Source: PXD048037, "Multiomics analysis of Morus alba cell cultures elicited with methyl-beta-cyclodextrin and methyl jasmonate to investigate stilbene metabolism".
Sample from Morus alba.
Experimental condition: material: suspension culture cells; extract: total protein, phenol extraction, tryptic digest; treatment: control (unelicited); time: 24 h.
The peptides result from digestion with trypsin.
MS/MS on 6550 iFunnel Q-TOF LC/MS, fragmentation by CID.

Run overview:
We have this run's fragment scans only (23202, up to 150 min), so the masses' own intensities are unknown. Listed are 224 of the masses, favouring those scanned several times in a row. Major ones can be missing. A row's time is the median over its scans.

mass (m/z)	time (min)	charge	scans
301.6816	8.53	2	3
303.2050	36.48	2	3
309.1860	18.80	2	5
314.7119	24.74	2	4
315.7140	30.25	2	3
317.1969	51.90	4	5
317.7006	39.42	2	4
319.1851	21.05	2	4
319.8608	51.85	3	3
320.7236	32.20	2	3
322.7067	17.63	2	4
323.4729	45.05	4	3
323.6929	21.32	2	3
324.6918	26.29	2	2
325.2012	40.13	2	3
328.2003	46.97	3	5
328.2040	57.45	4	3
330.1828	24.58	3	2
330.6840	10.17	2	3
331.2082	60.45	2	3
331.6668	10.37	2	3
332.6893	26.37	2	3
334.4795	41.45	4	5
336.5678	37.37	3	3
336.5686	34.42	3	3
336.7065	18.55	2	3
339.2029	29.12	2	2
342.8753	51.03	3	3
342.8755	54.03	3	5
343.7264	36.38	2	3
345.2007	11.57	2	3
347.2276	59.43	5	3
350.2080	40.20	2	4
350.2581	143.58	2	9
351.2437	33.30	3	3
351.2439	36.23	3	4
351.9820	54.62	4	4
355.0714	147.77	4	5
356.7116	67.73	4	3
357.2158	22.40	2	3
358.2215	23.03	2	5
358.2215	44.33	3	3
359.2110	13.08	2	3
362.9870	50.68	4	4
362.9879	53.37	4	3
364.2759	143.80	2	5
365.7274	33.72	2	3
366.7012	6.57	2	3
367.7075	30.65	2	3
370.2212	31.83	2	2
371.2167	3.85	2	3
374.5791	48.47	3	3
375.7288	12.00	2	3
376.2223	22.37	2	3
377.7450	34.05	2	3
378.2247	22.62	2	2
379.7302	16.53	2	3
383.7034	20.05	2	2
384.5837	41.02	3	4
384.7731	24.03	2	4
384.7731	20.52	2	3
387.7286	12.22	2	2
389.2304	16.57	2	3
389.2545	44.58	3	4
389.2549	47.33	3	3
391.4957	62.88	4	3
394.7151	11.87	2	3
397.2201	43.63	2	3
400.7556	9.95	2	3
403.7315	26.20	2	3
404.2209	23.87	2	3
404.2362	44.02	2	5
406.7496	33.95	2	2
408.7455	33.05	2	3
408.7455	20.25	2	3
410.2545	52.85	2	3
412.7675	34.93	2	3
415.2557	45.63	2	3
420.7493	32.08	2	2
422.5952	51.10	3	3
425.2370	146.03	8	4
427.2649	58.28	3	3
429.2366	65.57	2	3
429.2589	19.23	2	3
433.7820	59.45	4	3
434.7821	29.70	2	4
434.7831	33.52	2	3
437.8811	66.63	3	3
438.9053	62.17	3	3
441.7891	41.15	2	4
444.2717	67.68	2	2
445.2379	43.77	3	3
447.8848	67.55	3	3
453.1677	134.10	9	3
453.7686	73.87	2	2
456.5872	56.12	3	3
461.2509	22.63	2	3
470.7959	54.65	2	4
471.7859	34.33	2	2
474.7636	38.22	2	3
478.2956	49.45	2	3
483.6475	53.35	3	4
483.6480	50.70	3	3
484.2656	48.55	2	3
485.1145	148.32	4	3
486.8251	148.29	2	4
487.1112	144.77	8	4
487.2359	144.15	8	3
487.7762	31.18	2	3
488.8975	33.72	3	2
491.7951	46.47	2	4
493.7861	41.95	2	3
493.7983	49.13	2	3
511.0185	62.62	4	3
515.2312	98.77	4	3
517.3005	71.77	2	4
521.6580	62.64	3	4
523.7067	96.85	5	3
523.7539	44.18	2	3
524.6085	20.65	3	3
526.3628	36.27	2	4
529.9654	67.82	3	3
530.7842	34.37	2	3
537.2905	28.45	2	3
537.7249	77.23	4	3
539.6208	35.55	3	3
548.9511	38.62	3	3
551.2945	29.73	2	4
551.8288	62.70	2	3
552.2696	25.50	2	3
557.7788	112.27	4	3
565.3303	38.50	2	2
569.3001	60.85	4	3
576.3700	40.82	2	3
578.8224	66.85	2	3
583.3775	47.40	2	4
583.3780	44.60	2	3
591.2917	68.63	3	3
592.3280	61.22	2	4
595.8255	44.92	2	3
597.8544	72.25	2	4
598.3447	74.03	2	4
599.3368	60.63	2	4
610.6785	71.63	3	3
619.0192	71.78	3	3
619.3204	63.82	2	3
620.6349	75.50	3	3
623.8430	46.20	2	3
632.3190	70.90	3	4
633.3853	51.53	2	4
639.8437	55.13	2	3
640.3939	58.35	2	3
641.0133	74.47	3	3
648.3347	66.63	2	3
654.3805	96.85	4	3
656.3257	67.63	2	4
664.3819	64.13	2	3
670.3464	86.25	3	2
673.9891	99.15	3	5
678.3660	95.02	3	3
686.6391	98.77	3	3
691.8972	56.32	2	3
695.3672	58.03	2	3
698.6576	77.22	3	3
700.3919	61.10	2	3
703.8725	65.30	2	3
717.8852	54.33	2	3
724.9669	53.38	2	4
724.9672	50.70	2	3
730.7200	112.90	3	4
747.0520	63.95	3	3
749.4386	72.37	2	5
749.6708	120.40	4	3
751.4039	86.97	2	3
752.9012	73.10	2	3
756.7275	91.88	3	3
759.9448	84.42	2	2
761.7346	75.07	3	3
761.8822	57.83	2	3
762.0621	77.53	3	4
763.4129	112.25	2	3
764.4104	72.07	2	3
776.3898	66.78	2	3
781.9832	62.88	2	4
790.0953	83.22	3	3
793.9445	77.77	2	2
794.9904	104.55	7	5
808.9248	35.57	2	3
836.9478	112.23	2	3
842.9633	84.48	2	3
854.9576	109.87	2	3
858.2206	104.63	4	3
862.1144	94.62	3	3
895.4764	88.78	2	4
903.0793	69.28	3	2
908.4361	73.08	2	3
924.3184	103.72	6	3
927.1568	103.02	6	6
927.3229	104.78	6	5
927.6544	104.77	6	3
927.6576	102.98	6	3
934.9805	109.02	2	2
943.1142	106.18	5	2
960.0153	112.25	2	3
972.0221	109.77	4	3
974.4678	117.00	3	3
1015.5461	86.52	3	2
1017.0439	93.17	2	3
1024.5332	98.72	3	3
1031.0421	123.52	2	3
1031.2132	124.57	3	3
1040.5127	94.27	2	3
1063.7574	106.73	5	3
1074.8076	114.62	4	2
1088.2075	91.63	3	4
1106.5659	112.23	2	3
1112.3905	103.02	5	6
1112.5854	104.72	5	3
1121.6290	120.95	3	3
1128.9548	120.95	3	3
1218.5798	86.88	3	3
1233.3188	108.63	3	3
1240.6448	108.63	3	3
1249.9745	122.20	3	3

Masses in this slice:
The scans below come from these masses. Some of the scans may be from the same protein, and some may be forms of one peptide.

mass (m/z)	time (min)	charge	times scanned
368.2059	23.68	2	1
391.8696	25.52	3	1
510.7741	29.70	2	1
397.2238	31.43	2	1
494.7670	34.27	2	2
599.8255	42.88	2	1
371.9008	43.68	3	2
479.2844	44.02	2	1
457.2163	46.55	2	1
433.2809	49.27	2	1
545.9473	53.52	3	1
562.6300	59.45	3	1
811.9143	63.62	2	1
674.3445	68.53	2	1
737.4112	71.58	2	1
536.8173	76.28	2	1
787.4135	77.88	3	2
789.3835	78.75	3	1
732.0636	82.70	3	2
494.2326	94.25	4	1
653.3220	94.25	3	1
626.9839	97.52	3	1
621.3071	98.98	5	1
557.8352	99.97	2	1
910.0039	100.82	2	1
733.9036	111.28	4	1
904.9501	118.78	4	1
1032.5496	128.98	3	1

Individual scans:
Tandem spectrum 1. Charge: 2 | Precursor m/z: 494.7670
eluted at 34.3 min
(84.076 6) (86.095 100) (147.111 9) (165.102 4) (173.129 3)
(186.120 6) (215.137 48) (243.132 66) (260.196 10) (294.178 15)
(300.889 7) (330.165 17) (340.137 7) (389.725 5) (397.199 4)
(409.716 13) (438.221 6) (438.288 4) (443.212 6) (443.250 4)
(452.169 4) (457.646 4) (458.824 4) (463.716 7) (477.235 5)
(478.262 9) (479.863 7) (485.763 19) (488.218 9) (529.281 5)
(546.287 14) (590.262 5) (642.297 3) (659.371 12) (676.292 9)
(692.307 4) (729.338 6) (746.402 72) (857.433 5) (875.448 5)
Putative peptide: LESIGNDLK (prob. 0.90)
Interpreted peaks: 86.095 imm L/I; 147.111 y1; 215.137 a2; 243.132 b2; 260.196 y2; 330.165 b3; 438.221 y8++; 443.250 b4; 485.763 parent-H2O++; 546.287 y5; 659.371 y6; 729.338 b7; 746.402 y7; 857.433 y8-H2O; 875.448 y8

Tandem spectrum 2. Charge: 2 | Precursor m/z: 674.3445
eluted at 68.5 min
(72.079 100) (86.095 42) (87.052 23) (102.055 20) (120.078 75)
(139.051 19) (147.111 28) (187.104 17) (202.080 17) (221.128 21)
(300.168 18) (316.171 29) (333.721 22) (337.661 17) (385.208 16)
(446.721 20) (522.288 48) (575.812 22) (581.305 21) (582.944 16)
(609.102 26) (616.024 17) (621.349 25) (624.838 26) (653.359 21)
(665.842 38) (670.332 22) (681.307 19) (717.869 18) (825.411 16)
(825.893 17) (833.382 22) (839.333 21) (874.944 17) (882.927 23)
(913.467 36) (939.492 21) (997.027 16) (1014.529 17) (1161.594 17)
Putative peptide: VSFTYEVEFVK (prob. 0.98)
Interpreted peaks: 72.079 imm V; 102.055 imm E; 120.078 imm F; 147.111 y1; 187.104 b2; 316.171 b3-H2O; 522.288 y4; 581.305 y9++; 621.349 y5; 665.842 parent-NH3++; 913.467 y7; 1014.529 y8; 1161.594 y9

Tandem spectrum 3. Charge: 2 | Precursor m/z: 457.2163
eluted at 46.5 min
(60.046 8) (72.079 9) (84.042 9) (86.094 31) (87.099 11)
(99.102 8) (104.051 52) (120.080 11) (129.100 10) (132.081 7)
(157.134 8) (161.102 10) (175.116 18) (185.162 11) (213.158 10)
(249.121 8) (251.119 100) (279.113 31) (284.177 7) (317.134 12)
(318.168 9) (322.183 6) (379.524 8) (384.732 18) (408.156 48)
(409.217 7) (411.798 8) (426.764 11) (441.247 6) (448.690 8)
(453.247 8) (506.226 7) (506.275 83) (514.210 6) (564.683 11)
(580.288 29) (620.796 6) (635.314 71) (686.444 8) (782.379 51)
Putative peptide: MFEPSFR (prob. 0.99)
Interpreted peaks: 104.051 imm M; 120.080 imm F; 175.116 y1; 251.119 a2; 279.113 b2; 322.183 y2; 408.156 b3; 409.217 y3; 506.275 y4; 635.314 y5; 782.379 y6

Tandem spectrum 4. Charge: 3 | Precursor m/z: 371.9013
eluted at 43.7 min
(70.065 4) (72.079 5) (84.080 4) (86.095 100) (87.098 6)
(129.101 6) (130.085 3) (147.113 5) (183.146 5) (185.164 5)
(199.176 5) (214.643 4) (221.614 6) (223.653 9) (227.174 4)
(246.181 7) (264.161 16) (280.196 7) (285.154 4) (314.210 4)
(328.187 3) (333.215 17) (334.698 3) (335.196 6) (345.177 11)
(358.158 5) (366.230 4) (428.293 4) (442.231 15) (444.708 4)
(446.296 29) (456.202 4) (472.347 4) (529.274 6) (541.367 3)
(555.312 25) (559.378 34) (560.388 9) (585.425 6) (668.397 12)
Putative peptide: SKEPILLSVK (prob. 0.99)
Interpreted peaks: 70.065 imm P; 72.079 imm V; 84.080 imm K-NH3; 86.095 imm L/I; 87.098 imm L/I isotope; 129.101 y1-H2O; 130.085 y1-NH3; 147.113 y1; 214.643 y4-H2O++; 223.653 y4++; 227.174 internal IL; 246.181 y2; 280.196 y5++; 314.210 internal LLS; 333.215 y3; 334.698 b6++; 345.177 b3; 366.230 parent-NH3+++; 428.293 y4-H2O; 442.231 b4; 446.296 y4; 541.367 y5-H2O; 555.312 b5; 559.378 y5; 668.397 b6

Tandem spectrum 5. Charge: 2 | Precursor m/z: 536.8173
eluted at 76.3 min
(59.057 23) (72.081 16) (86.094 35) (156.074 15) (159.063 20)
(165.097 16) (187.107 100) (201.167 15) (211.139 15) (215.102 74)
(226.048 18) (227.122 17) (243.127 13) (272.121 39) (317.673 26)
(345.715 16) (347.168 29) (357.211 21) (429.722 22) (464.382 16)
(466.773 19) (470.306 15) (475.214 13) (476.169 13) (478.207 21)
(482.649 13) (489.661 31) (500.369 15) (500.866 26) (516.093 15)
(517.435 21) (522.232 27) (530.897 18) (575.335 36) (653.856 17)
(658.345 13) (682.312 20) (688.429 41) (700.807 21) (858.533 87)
Putative peptide: DVGLLLDSLK (prob. 0.90)
Interpreted peaks: 72.081 imm V; 86.094 imm L/I; 187.107 a2; 215.102 b2; 272.121 b3; 470.306 y9-H2O++; 575.335 y5; 688.429 y6; 858.533 y8

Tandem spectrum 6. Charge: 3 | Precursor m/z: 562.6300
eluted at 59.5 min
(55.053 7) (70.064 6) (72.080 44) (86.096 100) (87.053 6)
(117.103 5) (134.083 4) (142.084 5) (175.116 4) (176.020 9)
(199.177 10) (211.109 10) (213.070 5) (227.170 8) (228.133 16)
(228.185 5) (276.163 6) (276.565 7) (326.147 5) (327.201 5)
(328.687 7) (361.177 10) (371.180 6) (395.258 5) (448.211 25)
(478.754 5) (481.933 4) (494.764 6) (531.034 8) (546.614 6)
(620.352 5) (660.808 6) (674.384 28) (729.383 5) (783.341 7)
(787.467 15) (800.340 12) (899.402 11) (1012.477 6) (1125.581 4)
Putative peptide: no reliable match

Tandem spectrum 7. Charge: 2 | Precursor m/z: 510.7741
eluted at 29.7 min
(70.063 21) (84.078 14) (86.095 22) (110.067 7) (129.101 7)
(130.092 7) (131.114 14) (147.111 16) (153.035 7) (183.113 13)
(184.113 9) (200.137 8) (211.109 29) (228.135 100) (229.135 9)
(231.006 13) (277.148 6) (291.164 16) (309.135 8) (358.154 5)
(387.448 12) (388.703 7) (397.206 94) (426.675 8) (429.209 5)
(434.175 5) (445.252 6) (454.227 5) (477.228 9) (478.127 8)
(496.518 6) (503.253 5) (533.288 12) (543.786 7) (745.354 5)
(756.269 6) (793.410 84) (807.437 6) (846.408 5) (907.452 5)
Putative peptide: LNPYLESGK (prob. 0.98)
Interpreted peaks: 70.063 imm P; 86.095 imm L/I; 129.101 y1-H2O; 147.111 y1; 200.137 a2; 211.109 b2-NH3; 228.135 b2; 291.164 y3; 397.206 y7++; 454.227 y8++; 533.288 y5; 793.410 y7; 907.452 y8

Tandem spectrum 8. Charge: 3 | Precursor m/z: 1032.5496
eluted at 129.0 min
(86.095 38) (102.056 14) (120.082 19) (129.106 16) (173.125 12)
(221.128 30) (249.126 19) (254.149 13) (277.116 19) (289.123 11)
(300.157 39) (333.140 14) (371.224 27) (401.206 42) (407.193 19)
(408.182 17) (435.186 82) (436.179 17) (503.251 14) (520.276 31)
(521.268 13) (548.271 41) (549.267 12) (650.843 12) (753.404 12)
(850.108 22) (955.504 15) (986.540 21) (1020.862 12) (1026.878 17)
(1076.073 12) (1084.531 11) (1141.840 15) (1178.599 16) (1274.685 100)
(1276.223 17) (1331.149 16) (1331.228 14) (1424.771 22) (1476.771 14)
Putative peptide: FTGEIPTSISTLASTLTFLELGHNFLTGK (prob. 0.60)
Interpreted peaks: 86.095 imm L/I; 102.056 imm E; 120.082 imm F; 221.128 a2; 249.126 b2; 300.157 internal GEI; 407.193 a4; 435.186 b4; 520.276 a5; 548.271 b5; 986.540 y9; 1026.878 parent-NH3+++; 1274.685 y24++; 1331.228 y25++; 1476.771 y13

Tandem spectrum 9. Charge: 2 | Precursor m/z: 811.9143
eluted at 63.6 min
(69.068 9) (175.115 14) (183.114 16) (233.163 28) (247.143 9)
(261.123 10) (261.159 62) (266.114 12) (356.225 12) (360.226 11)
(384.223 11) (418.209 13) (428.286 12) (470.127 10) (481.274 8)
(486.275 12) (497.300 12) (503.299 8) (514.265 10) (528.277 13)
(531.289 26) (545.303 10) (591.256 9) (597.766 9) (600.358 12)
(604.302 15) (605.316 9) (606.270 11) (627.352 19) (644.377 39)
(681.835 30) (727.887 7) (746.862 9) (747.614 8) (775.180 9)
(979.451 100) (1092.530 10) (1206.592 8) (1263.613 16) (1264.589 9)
Putative peptide: IFVGNLPYDVDSQR (prob. 0.90)
Interpreted peaks: 233.163 a2; 247.143 internal FV; 261.123 internal PY; 261.159 b2; 360.226 b3; 384.223 internal VGNL; 418.209 internal FVGN; 503.299 a5; 514.265 b5-NH3; 531.289 b5; 604.302 y5; 627.352 b6-NH3; 644.377 b6; 681.835 y12++; 746.862 y13-NH3++; 979.451 y8; 1092.530 y9; 1206.592 y10; 1263.613 y11

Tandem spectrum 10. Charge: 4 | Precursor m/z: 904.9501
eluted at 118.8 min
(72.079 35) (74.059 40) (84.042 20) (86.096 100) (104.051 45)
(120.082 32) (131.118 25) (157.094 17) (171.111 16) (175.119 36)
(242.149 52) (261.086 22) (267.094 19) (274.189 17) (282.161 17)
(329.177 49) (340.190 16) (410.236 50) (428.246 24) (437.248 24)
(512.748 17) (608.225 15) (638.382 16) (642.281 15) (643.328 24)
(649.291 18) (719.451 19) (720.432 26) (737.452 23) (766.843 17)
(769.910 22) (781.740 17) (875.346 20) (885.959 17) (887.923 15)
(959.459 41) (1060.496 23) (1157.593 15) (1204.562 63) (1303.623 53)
Putative peptide: IQSVPLVIGQFMEMVDQNNGIVGSTTGSNYYVR (prob. 0.90)
Interpreted peaks: 72.079 imm V; 74.059 imm T; 86.096 imm L/I; 104.051 imm M; 120.082 imm F; 171.111 internal IG; 175.119 y1; 242.149 b2; 274.189 y2; 329.177 b3; 410.236 b4-H2O; 428.246 b4; 437.248 y3; 638.382 b6; 719.451 b7-H2O; 720.432 b7-NH3; 737.452 b7; 959.459 y8; 1060.496 y9; 1204.562 y11; 1303.623 y12

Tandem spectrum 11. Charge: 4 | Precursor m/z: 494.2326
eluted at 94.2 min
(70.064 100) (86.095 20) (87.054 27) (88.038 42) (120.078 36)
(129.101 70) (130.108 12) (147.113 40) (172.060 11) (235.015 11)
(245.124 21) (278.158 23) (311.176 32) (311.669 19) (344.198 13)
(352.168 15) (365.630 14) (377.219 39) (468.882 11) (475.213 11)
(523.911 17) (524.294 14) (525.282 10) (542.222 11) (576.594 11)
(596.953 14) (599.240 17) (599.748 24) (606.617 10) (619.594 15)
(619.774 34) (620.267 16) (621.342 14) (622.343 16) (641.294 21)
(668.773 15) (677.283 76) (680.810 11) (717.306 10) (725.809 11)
Putative peptide: GVDELLC(+57.02)ISVNDPFVMK, carrying a potassium ion in place of a proton (+37.956 Da) at an undetermined site (prob. 0.40)
Interpreted peaks: 70.064 imm P; 86.095 imm L/I; 87.054 imm N; 120.078 imm F; 129.101 a2; 147.113 y1; 278.158 y2; 311.176 y5++; 344.198 internal PFV; 377.219 y3; 524.294 y4; 621.342 y5

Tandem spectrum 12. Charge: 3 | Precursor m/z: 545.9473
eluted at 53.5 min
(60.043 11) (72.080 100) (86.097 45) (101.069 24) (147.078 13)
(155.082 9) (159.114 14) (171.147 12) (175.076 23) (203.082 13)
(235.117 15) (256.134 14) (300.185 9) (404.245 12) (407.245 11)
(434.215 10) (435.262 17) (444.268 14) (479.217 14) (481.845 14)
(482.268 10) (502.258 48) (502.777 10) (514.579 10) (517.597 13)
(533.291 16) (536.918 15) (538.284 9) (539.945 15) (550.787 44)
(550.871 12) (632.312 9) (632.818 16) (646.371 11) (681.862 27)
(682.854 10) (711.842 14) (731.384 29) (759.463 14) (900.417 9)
Putative peptide: SSVVYPHNYGFIPR (prob. 0.65)
Interpreted peaks: 72.080 imm V; 86.097 imm L/I; 147.078 a2; 235.117 internal PH; 502.258 y8++; 539.945 parent-H2O+++; 550.787 y9++; 632.312 y10++; 681.862 y11++; 731.384 y12++

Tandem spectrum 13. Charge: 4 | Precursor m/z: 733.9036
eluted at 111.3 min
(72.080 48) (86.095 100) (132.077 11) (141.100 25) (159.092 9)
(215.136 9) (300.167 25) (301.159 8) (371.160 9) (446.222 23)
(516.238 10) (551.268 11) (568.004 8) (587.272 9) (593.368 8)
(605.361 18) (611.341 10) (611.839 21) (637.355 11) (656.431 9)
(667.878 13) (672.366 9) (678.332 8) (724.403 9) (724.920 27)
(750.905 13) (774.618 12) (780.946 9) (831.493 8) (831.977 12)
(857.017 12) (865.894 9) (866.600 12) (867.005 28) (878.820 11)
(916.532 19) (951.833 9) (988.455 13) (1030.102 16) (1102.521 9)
Putative peptide: unknown

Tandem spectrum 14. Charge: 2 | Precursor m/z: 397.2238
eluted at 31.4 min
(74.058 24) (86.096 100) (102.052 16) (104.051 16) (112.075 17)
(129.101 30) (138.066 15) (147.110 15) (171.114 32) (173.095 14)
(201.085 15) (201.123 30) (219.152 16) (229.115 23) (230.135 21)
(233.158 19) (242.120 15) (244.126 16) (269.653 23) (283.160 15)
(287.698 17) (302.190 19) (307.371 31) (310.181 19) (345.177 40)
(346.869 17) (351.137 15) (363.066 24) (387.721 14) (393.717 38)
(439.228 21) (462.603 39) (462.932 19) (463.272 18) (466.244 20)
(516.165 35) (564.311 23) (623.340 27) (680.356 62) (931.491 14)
Putative peptide: LGALEYK (prob. 0.75); alternatively LGLSFEK (prob. 0.15)
Another sequence also explains some of the peaks.
Interpreted peaks for the first candidate: 86.096 imm L/I; 129.101 y1-H2O; 147.110 y1; 171.114 b2; 310.181 y2; 623.340 y5; 680.356 y6

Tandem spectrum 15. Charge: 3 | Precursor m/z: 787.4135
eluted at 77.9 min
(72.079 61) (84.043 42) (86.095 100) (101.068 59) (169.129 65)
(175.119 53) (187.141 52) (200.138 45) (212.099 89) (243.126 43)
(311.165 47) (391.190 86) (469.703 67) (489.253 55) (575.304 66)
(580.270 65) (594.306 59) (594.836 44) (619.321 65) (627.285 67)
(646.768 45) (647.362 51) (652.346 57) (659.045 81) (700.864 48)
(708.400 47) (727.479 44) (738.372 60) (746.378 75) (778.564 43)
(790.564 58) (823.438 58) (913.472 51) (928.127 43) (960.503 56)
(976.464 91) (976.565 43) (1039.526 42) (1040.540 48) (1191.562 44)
Putative peptide: HFLPITNPGGSSISLTYIASER (prob. 0.85)
Interpreted peaks: 84.043 imm E-H2O; 86.095 imm L/I; 175.119 y1; 212.099 internal PGG; 391.190 y3; 489.253 b9++; 575.304 y5; 652.346 b13-H2O++; 738.372 y6; 823.438 b7; 960.503 b9-NH3; 1039.526 y9; 1191.562 b12-NH3

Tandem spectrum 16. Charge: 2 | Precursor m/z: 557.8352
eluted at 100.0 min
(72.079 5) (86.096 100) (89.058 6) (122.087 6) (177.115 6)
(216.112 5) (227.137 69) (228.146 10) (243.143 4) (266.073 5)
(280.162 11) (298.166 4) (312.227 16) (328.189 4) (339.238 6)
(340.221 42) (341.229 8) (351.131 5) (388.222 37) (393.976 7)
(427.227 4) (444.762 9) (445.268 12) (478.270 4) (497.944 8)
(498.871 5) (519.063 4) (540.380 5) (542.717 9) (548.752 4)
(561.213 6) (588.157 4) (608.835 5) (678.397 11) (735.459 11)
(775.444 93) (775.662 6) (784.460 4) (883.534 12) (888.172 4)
Putative peptide: (+42.01)-ALIPSLFVGR (prob. 0.99)
Interpreted peaks: 72.079 imm V; 86.096 imm L/I; 227.137 b2; 312.227 a3; 340.221 b3; 388.222 y7++; 444.762 y8++; 478.270 y4; 678.397 y6; 775.444 y7; 784.460 b7; 883.534 b8

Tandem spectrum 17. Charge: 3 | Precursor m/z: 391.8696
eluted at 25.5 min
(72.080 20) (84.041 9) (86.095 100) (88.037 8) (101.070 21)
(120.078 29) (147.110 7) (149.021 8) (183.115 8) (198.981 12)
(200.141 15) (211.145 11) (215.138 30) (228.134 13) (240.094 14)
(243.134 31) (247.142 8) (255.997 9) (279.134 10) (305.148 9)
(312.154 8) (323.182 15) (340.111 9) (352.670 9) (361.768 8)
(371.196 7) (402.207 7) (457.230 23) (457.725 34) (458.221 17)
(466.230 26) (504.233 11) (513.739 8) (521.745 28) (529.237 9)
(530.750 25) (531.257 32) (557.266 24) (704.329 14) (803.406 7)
Putative peptide: LEQVFSEHGK (prob. 0.99)
Interpreted peaks: 72.080 imm V; 86.095 imm L/I; 101.070 imm Q; 120.078 imm F; 147.110 y1; 215.138 a2; 228.134 internal QV; 243.134 b2; 247.142 internal VF; 279.134 y5++; 323.182 y3-H2O; 352.670 y6++; 371.196 b3; 402.207 y7++; 457.230 y8-H2O++; 457.725 y8-NH3++; 466.230 y8++; 521.745 y9-H2O++; 530.750 y9++; 531.257 y9++ isotope; 557.266 y5; 704.329 y6; 803.406 y7

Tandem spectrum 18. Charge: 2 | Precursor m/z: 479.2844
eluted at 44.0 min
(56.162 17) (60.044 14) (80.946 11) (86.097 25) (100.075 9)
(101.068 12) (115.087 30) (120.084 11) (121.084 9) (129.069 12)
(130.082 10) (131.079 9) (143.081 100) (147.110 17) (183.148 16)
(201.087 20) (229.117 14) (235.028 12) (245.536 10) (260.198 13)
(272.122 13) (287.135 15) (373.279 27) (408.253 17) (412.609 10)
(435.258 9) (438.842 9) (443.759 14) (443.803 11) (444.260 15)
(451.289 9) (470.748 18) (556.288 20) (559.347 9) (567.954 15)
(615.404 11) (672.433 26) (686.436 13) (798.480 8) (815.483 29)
Putative peptide: AAEAELLIK (prob. 0.99)
Interpreted peaks: 86.097 imm L/I; 115.087 a2; 143.081 b2; 147.110 y1; 201.087 internal AE; 260.198 y2; 272.122 b3; 373.279 y3; 408.253 y7++; 435.258 y8-NH3++; 443.759 y8++; 444.260 y8++ isotope; 615.404 y5; 686.436 y6; 815.483 y7

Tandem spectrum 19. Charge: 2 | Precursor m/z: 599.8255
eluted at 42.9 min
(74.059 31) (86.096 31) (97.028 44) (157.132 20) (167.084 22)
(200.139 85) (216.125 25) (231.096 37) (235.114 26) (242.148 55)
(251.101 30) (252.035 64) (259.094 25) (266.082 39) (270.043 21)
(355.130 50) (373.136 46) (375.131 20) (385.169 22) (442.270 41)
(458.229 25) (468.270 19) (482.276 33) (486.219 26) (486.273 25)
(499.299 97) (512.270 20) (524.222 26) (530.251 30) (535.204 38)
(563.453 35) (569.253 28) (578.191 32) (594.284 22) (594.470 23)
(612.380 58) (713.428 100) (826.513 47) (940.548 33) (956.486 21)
Putative peptide: EENITLGPAVR (prob. 0.99)
Interpreted peaks: 74.059 imm T; 86.096 imm L/I; 231.096 a2; 259.094 b2; 355.130 b3-H2O; 373.136 b3; 442.270 y4; 482.276 y5-NH3; 486.219 b4; 499.299 y5; 569.253 b5-H2O; 612.380 y6; 713.428 y7; 826.513 y8; 940.548 y9

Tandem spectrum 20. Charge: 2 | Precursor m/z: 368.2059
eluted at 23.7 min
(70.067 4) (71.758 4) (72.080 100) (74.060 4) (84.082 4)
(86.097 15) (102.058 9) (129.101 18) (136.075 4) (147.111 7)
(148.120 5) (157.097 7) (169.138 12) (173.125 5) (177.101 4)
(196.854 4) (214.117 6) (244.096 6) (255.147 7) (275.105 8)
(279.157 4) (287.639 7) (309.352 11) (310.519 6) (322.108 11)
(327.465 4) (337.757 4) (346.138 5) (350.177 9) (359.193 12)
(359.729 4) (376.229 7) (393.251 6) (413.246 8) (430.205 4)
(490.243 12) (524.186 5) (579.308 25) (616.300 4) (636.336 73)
Putative peptide: VGEGFVK (prob. 0.90)
Interpreted peaks: 72.080 imm V; 84.082 imm K-NH3; 129.101 a2; 147.111 y1; 157.097 b2; 376.229 y3-NH3; 393.251 y3; 579.308 y5; 636.336 y6

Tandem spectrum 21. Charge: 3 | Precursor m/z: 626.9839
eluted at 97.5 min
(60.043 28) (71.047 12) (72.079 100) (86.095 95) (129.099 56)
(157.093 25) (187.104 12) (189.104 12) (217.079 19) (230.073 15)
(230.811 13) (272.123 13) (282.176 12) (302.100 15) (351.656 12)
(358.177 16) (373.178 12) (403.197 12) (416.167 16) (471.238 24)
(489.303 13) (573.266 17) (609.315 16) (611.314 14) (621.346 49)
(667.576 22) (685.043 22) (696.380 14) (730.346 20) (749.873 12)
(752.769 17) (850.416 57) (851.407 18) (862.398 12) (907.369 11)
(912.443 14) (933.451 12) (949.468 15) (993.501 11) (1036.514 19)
Putative peptide: VDELLC(+57.02)ISVNDPFVMK (prob. 0.90)
Interpreted peaks: 60.043 imm S; 72.079 imm V; 86.095 imm L/I; 621.346 y5; 730.346 b6; 850.416 y7; 912.443 b8-H2O; 1036.514 y9

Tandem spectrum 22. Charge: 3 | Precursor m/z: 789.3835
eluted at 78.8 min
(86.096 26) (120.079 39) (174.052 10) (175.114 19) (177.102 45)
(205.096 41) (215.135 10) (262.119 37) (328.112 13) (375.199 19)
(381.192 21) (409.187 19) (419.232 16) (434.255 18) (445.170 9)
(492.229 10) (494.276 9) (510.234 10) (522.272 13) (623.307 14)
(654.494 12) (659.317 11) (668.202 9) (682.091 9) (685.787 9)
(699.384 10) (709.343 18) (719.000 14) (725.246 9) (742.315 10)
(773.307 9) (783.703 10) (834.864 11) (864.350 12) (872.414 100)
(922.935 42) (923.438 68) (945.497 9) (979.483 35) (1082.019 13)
Putative peptide: GFGFITPDDGGEDLFVHQSSIK (prob. 0.90)
Interpreted peaks: 86.096 imm L/I; 120.079 imm F; 177.102 a2; 205.096 b2; 262.119 b3; 328.112 internal PDD; 381.192 a4; 409.187 b4; 419.232 internal GFIT; 434.255 y4; 494.276 a5; 522.272 b5; 623.307 b6; 699.384 y6; 783.703 parent-NH3+++; 872.414 y16++; 922.935 y17++; 923.438 y17++ isotope; 945.497 y8; 979.483 y18++

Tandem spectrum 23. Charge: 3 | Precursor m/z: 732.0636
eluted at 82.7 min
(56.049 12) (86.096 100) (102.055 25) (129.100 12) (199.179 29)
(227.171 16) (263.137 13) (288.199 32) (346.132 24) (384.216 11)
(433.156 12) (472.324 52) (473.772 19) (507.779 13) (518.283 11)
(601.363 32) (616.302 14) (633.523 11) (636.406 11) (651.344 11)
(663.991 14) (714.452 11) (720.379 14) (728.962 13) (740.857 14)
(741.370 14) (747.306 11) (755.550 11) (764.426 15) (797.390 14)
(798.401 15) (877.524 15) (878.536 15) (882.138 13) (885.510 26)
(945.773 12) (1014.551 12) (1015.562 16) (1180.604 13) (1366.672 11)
Putative peptide: LITIHDAISSEEGNLELALR (prob. 0.99)
Interpreted peaks: 86.096 imm L/I; 102.055 imm E; 199.179 a2; 227.171 b2; 288.199 y2; 433.156 internal SSEE; 472.324 y4; 473.772 b9-H2O++; 507.779 y9++; 601.363 y5; 714.452 y6; 740.857 b14++; 764.426 b7; 797.390 b15++; 877.524 b8; 885.510 y8; 1014.551 y9; 1015.562 y9 isotope; 1180.604 b11; 1366.672 b13

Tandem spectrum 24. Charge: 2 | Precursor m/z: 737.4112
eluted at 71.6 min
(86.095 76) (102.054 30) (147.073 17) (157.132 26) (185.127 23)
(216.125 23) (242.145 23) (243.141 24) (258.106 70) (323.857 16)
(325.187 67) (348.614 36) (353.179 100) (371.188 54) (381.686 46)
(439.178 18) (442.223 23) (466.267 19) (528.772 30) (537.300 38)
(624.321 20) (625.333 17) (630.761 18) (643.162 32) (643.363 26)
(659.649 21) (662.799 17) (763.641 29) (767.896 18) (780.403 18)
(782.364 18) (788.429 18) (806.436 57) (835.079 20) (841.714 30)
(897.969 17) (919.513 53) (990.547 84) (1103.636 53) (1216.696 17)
Putative peptide: EQLLALETLAASSK (prob. 0.90)
Interpreted peaks: 86.095 imm L/I; 102.054 a1; 185.127 internal LA; 258.106 b2; 353.179 b3-H2O; 371.188 b3; 466.267 b4-H2O; 537.300 b5-H2O; 780.403 b7-NH3; 788.429 y8-H2O; 806.436 y8; 919.513 y9; 990.547 y10; 1103.636 y11; 1216.696 y12

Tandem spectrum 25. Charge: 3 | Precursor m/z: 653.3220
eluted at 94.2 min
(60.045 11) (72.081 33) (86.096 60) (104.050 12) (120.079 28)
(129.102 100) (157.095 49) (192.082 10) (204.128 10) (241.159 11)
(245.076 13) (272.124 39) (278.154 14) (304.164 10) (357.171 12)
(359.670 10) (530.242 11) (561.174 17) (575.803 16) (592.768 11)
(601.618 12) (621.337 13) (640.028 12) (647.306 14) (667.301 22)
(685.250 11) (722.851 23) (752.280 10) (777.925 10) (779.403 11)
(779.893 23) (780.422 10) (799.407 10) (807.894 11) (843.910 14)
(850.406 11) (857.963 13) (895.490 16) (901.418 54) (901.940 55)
Putative peptide: not identified

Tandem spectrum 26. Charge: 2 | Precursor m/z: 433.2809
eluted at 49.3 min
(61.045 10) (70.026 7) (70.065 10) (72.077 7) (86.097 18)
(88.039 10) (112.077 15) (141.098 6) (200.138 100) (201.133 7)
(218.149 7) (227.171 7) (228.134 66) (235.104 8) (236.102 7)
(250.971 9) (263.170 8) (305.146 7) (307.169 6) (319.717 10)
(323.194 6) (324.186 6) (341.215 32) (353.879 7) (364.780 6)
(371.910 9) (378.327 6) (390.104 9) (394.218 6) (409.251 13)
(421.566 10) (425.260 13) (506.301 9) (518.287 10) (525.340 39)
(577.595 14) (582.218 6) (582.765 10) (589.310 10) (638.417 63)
Putative peptide: NIIPPLAK (prob. 0.75)
Interpreted peaks: 70.065 imm P; 86.097 imm L/I; 200.138 a2; 218.149 y2; 228.134 b2; 263.170 y5++; 319.717 y6++; 324.186 b3-NH3; 341.215 b3; 518.287 b5-NH3; 525.340 y5; 638.417 y6

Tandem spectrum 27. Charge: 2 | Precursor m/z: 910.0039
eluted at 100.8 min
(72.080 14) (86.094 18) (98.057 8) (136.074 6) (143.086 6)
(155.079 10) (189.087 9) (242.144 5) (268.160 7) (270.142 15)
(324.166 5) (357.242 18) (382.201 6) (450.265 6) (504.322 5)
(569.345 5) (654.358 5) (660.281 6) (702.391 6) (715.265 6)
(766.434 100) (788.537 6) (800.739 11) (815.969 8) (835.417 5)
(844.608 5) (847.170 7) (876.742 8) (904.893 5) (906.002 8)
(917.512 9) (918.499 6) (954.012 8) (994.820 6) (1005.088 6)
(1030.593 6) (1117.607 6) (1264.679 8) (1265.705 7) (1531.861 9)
Putative peptide: TSVPGIFSIGDVAAFPLK (prob. 0.90)
Interpreted peaks: 72.080 imm V; 86.094 imm L/I; 189.087 b2; 270.142 b3-H2O; 504.322 y4; 702.391 b7; 766.434 y15++; 815.969 y16++; 917.512 y9; 1030.593 y10; 1117.607 y11; 1264.679 y12; 1531.861 y15

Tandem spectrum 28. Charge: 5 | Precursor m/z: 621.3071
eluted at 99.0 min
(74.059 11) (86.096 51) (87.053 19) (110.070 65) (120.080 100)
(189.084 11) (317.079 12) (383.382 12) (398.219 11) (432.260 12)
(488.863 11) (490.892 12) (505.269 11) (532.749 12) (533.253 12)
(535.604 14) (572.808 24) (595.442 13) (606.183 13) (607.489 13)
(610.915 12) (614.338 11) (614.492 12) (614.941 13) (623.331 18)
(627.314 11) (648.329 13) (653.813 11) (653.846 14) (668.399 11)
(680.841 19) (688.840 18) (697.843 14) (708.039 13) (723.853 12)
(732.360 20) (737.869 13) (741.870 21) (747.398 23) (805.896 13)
Putative peptide: EGEHVFGVAHIFASFNDTFIHVTDLSGR (prob. 0.60); alternatively EGEHVFGVAHIFASFNDTFLHVTDLSGR (prob. 0.25)
Mass alone cannot separate the I and L versions.
Interpreted peaks for the first candidate: 74.059 imm T; 86.096 imm L/I; 110.070 imm H; 120.080 imm F; 398.219 internal HIF; 432.260 y4; 572.808 y10++; 623.331 y11++; 648.329 y6; 680.841 y12++; 688.840 b13-H2O++; 697.843 b13++; 732.360 b14-H2O++; 737.869 y13++; 747.398 y7; 805.896 b15-H2O++

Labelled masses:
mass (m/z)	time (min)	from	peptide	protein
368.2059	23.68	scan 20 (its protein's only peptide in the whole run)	VGEGFVK	CDP-diacylglycerol-glycerol-3-phosphate 3-phosphatidyltransferase (W9S9J8) (rests on one peptide)
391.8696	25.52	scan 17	LEQVFSEHGK	31 kDa ribonucleoprotein (W9RV57)
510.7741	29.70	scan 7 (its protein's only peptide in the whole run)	LNPYLESGK	Quinone oxidoreductase-like protein (W9RNB1) (rests on one peptide)
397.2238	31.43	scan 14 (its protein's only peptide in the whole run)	LGALEYK (uncertain)	Flowering time control protein FCA (W9SGD0), if the peptide is right (rests on one peptide)
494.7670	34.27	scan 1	LESIGNDLK	Uncharacterized protein (W9R374)
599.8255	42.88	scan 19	EENITLGPAVR	40S ribosomal protein S14-3 (W9SH92)
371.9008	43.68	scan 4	SKEPILLSVK	Histone deacetylase HDT1 (W9R3F0)
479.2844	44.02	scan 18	AAEAELLIK	NAD(P)-binding domain-containing protein (W9S7D6)
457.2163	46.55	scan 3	MFEPSFR	31 kDa ribonucleoprotein (W9RV57)
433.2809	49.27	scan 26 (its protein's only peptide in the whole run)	NIIPPLAK (uncertain)	L-lactate dehydrogenase (W9R4S2), if the peptide is right (rests on one peptide)
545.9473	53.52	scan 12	SSVVYPHNYGFIPR (uncertain)	inorganic diphosphatase (W9RSX5), if the peptide is right
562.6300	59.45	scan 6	unknown	-
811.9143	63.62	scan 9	IFVGNLPYDVDSQR	31 kDa ribonucleoprotein (W9RV57)
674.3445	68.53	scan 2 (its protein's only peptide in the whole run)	VSFTYEVEFVK	Transmembrane 9 superfamily member (W9SC21) (rests on one peptide)
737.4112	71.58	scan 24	EQLLALETLAASSK	Uncharacterized protein (W9R374)
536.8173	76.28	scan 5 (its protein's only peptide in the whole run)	DVGLLLDSLK	Lipase (W9S8G4) (rests on one peptide)
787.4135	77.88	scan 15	HFLPITNPGGSSISLTYIASER	Enoyl-[acyl-carrier-protein] reductase [NADH], chloroplastic (W9QYC5)
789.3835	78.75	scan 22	GFGFITPDDGGEDLFVHQSSIK	Glycine-rich protein 2 (W9SMZ6)
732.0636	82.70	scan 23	LITIHDAISSEEGNLELALR	urease (W9RK76)
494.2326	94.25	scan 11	GVDELLC(+57.02)ISVNDPFVMK + a potassium ion in place of a proton (+37.956 Da) (site open) (only a guess)	Glutaredoxin-dependent peroxiredoxin (W9SEV0), if the peptide is right
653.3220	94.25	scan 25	unknown	-
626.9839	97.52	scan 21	VDELLC(+57.02)ISVNDPFVMK	Glutaredoxin-dependent peroxiredoxin (W9SEV0)
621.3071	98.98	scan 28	EGEHVFGVAHIFASFNDTFIHVTDLSGR (I or L uncertain)	40S ribosomal protein S14-3 (W9SH92)
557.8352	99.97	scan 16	(+42.01)-ALIPSLFVGR	SHSP domain-containing protein (W9QZV2)
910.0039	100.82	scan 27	TSVPGIFSIGDVAAFPLK	monodehydroascorbate reductase (NADH) (W9QH91)
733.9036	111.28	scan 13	unknown	-
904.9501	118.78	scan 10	IQSVPLVIGQFMEMVDQNNGIVGSTTGSNYYVR	26S protease regulatory subunit 6B-like protein (W9R6T4)
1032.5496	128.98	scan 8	FTGEIPTSISTLASTLTFLELGHNFLTGK (uncertain)	DNA-damage-repair/toleration protein (W9SHL7), if the peptide is right

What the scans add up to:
- Scans 1 and 24: 2 peptides of Uncharacterized protein (L484_009331, W9R374, Morus notabilis). These scans cover residues 338-351 and 753-761 of its 1381 residues.
- Scans 3, 9 and 17: 3 peptides of 31 kDa ribonucleoprotein (L484_018949, W9RV57, Morus notabilis). These scans cover residues 143-156, 230-236 and 251-260 of its 319 residues.
- Scans 19 and 28: 2 peptides of 40S ribosomal protein S14-3 (L484_021684, W9SH92, Morus notabilis). These scans cover residues 65-103 of its 277 residues.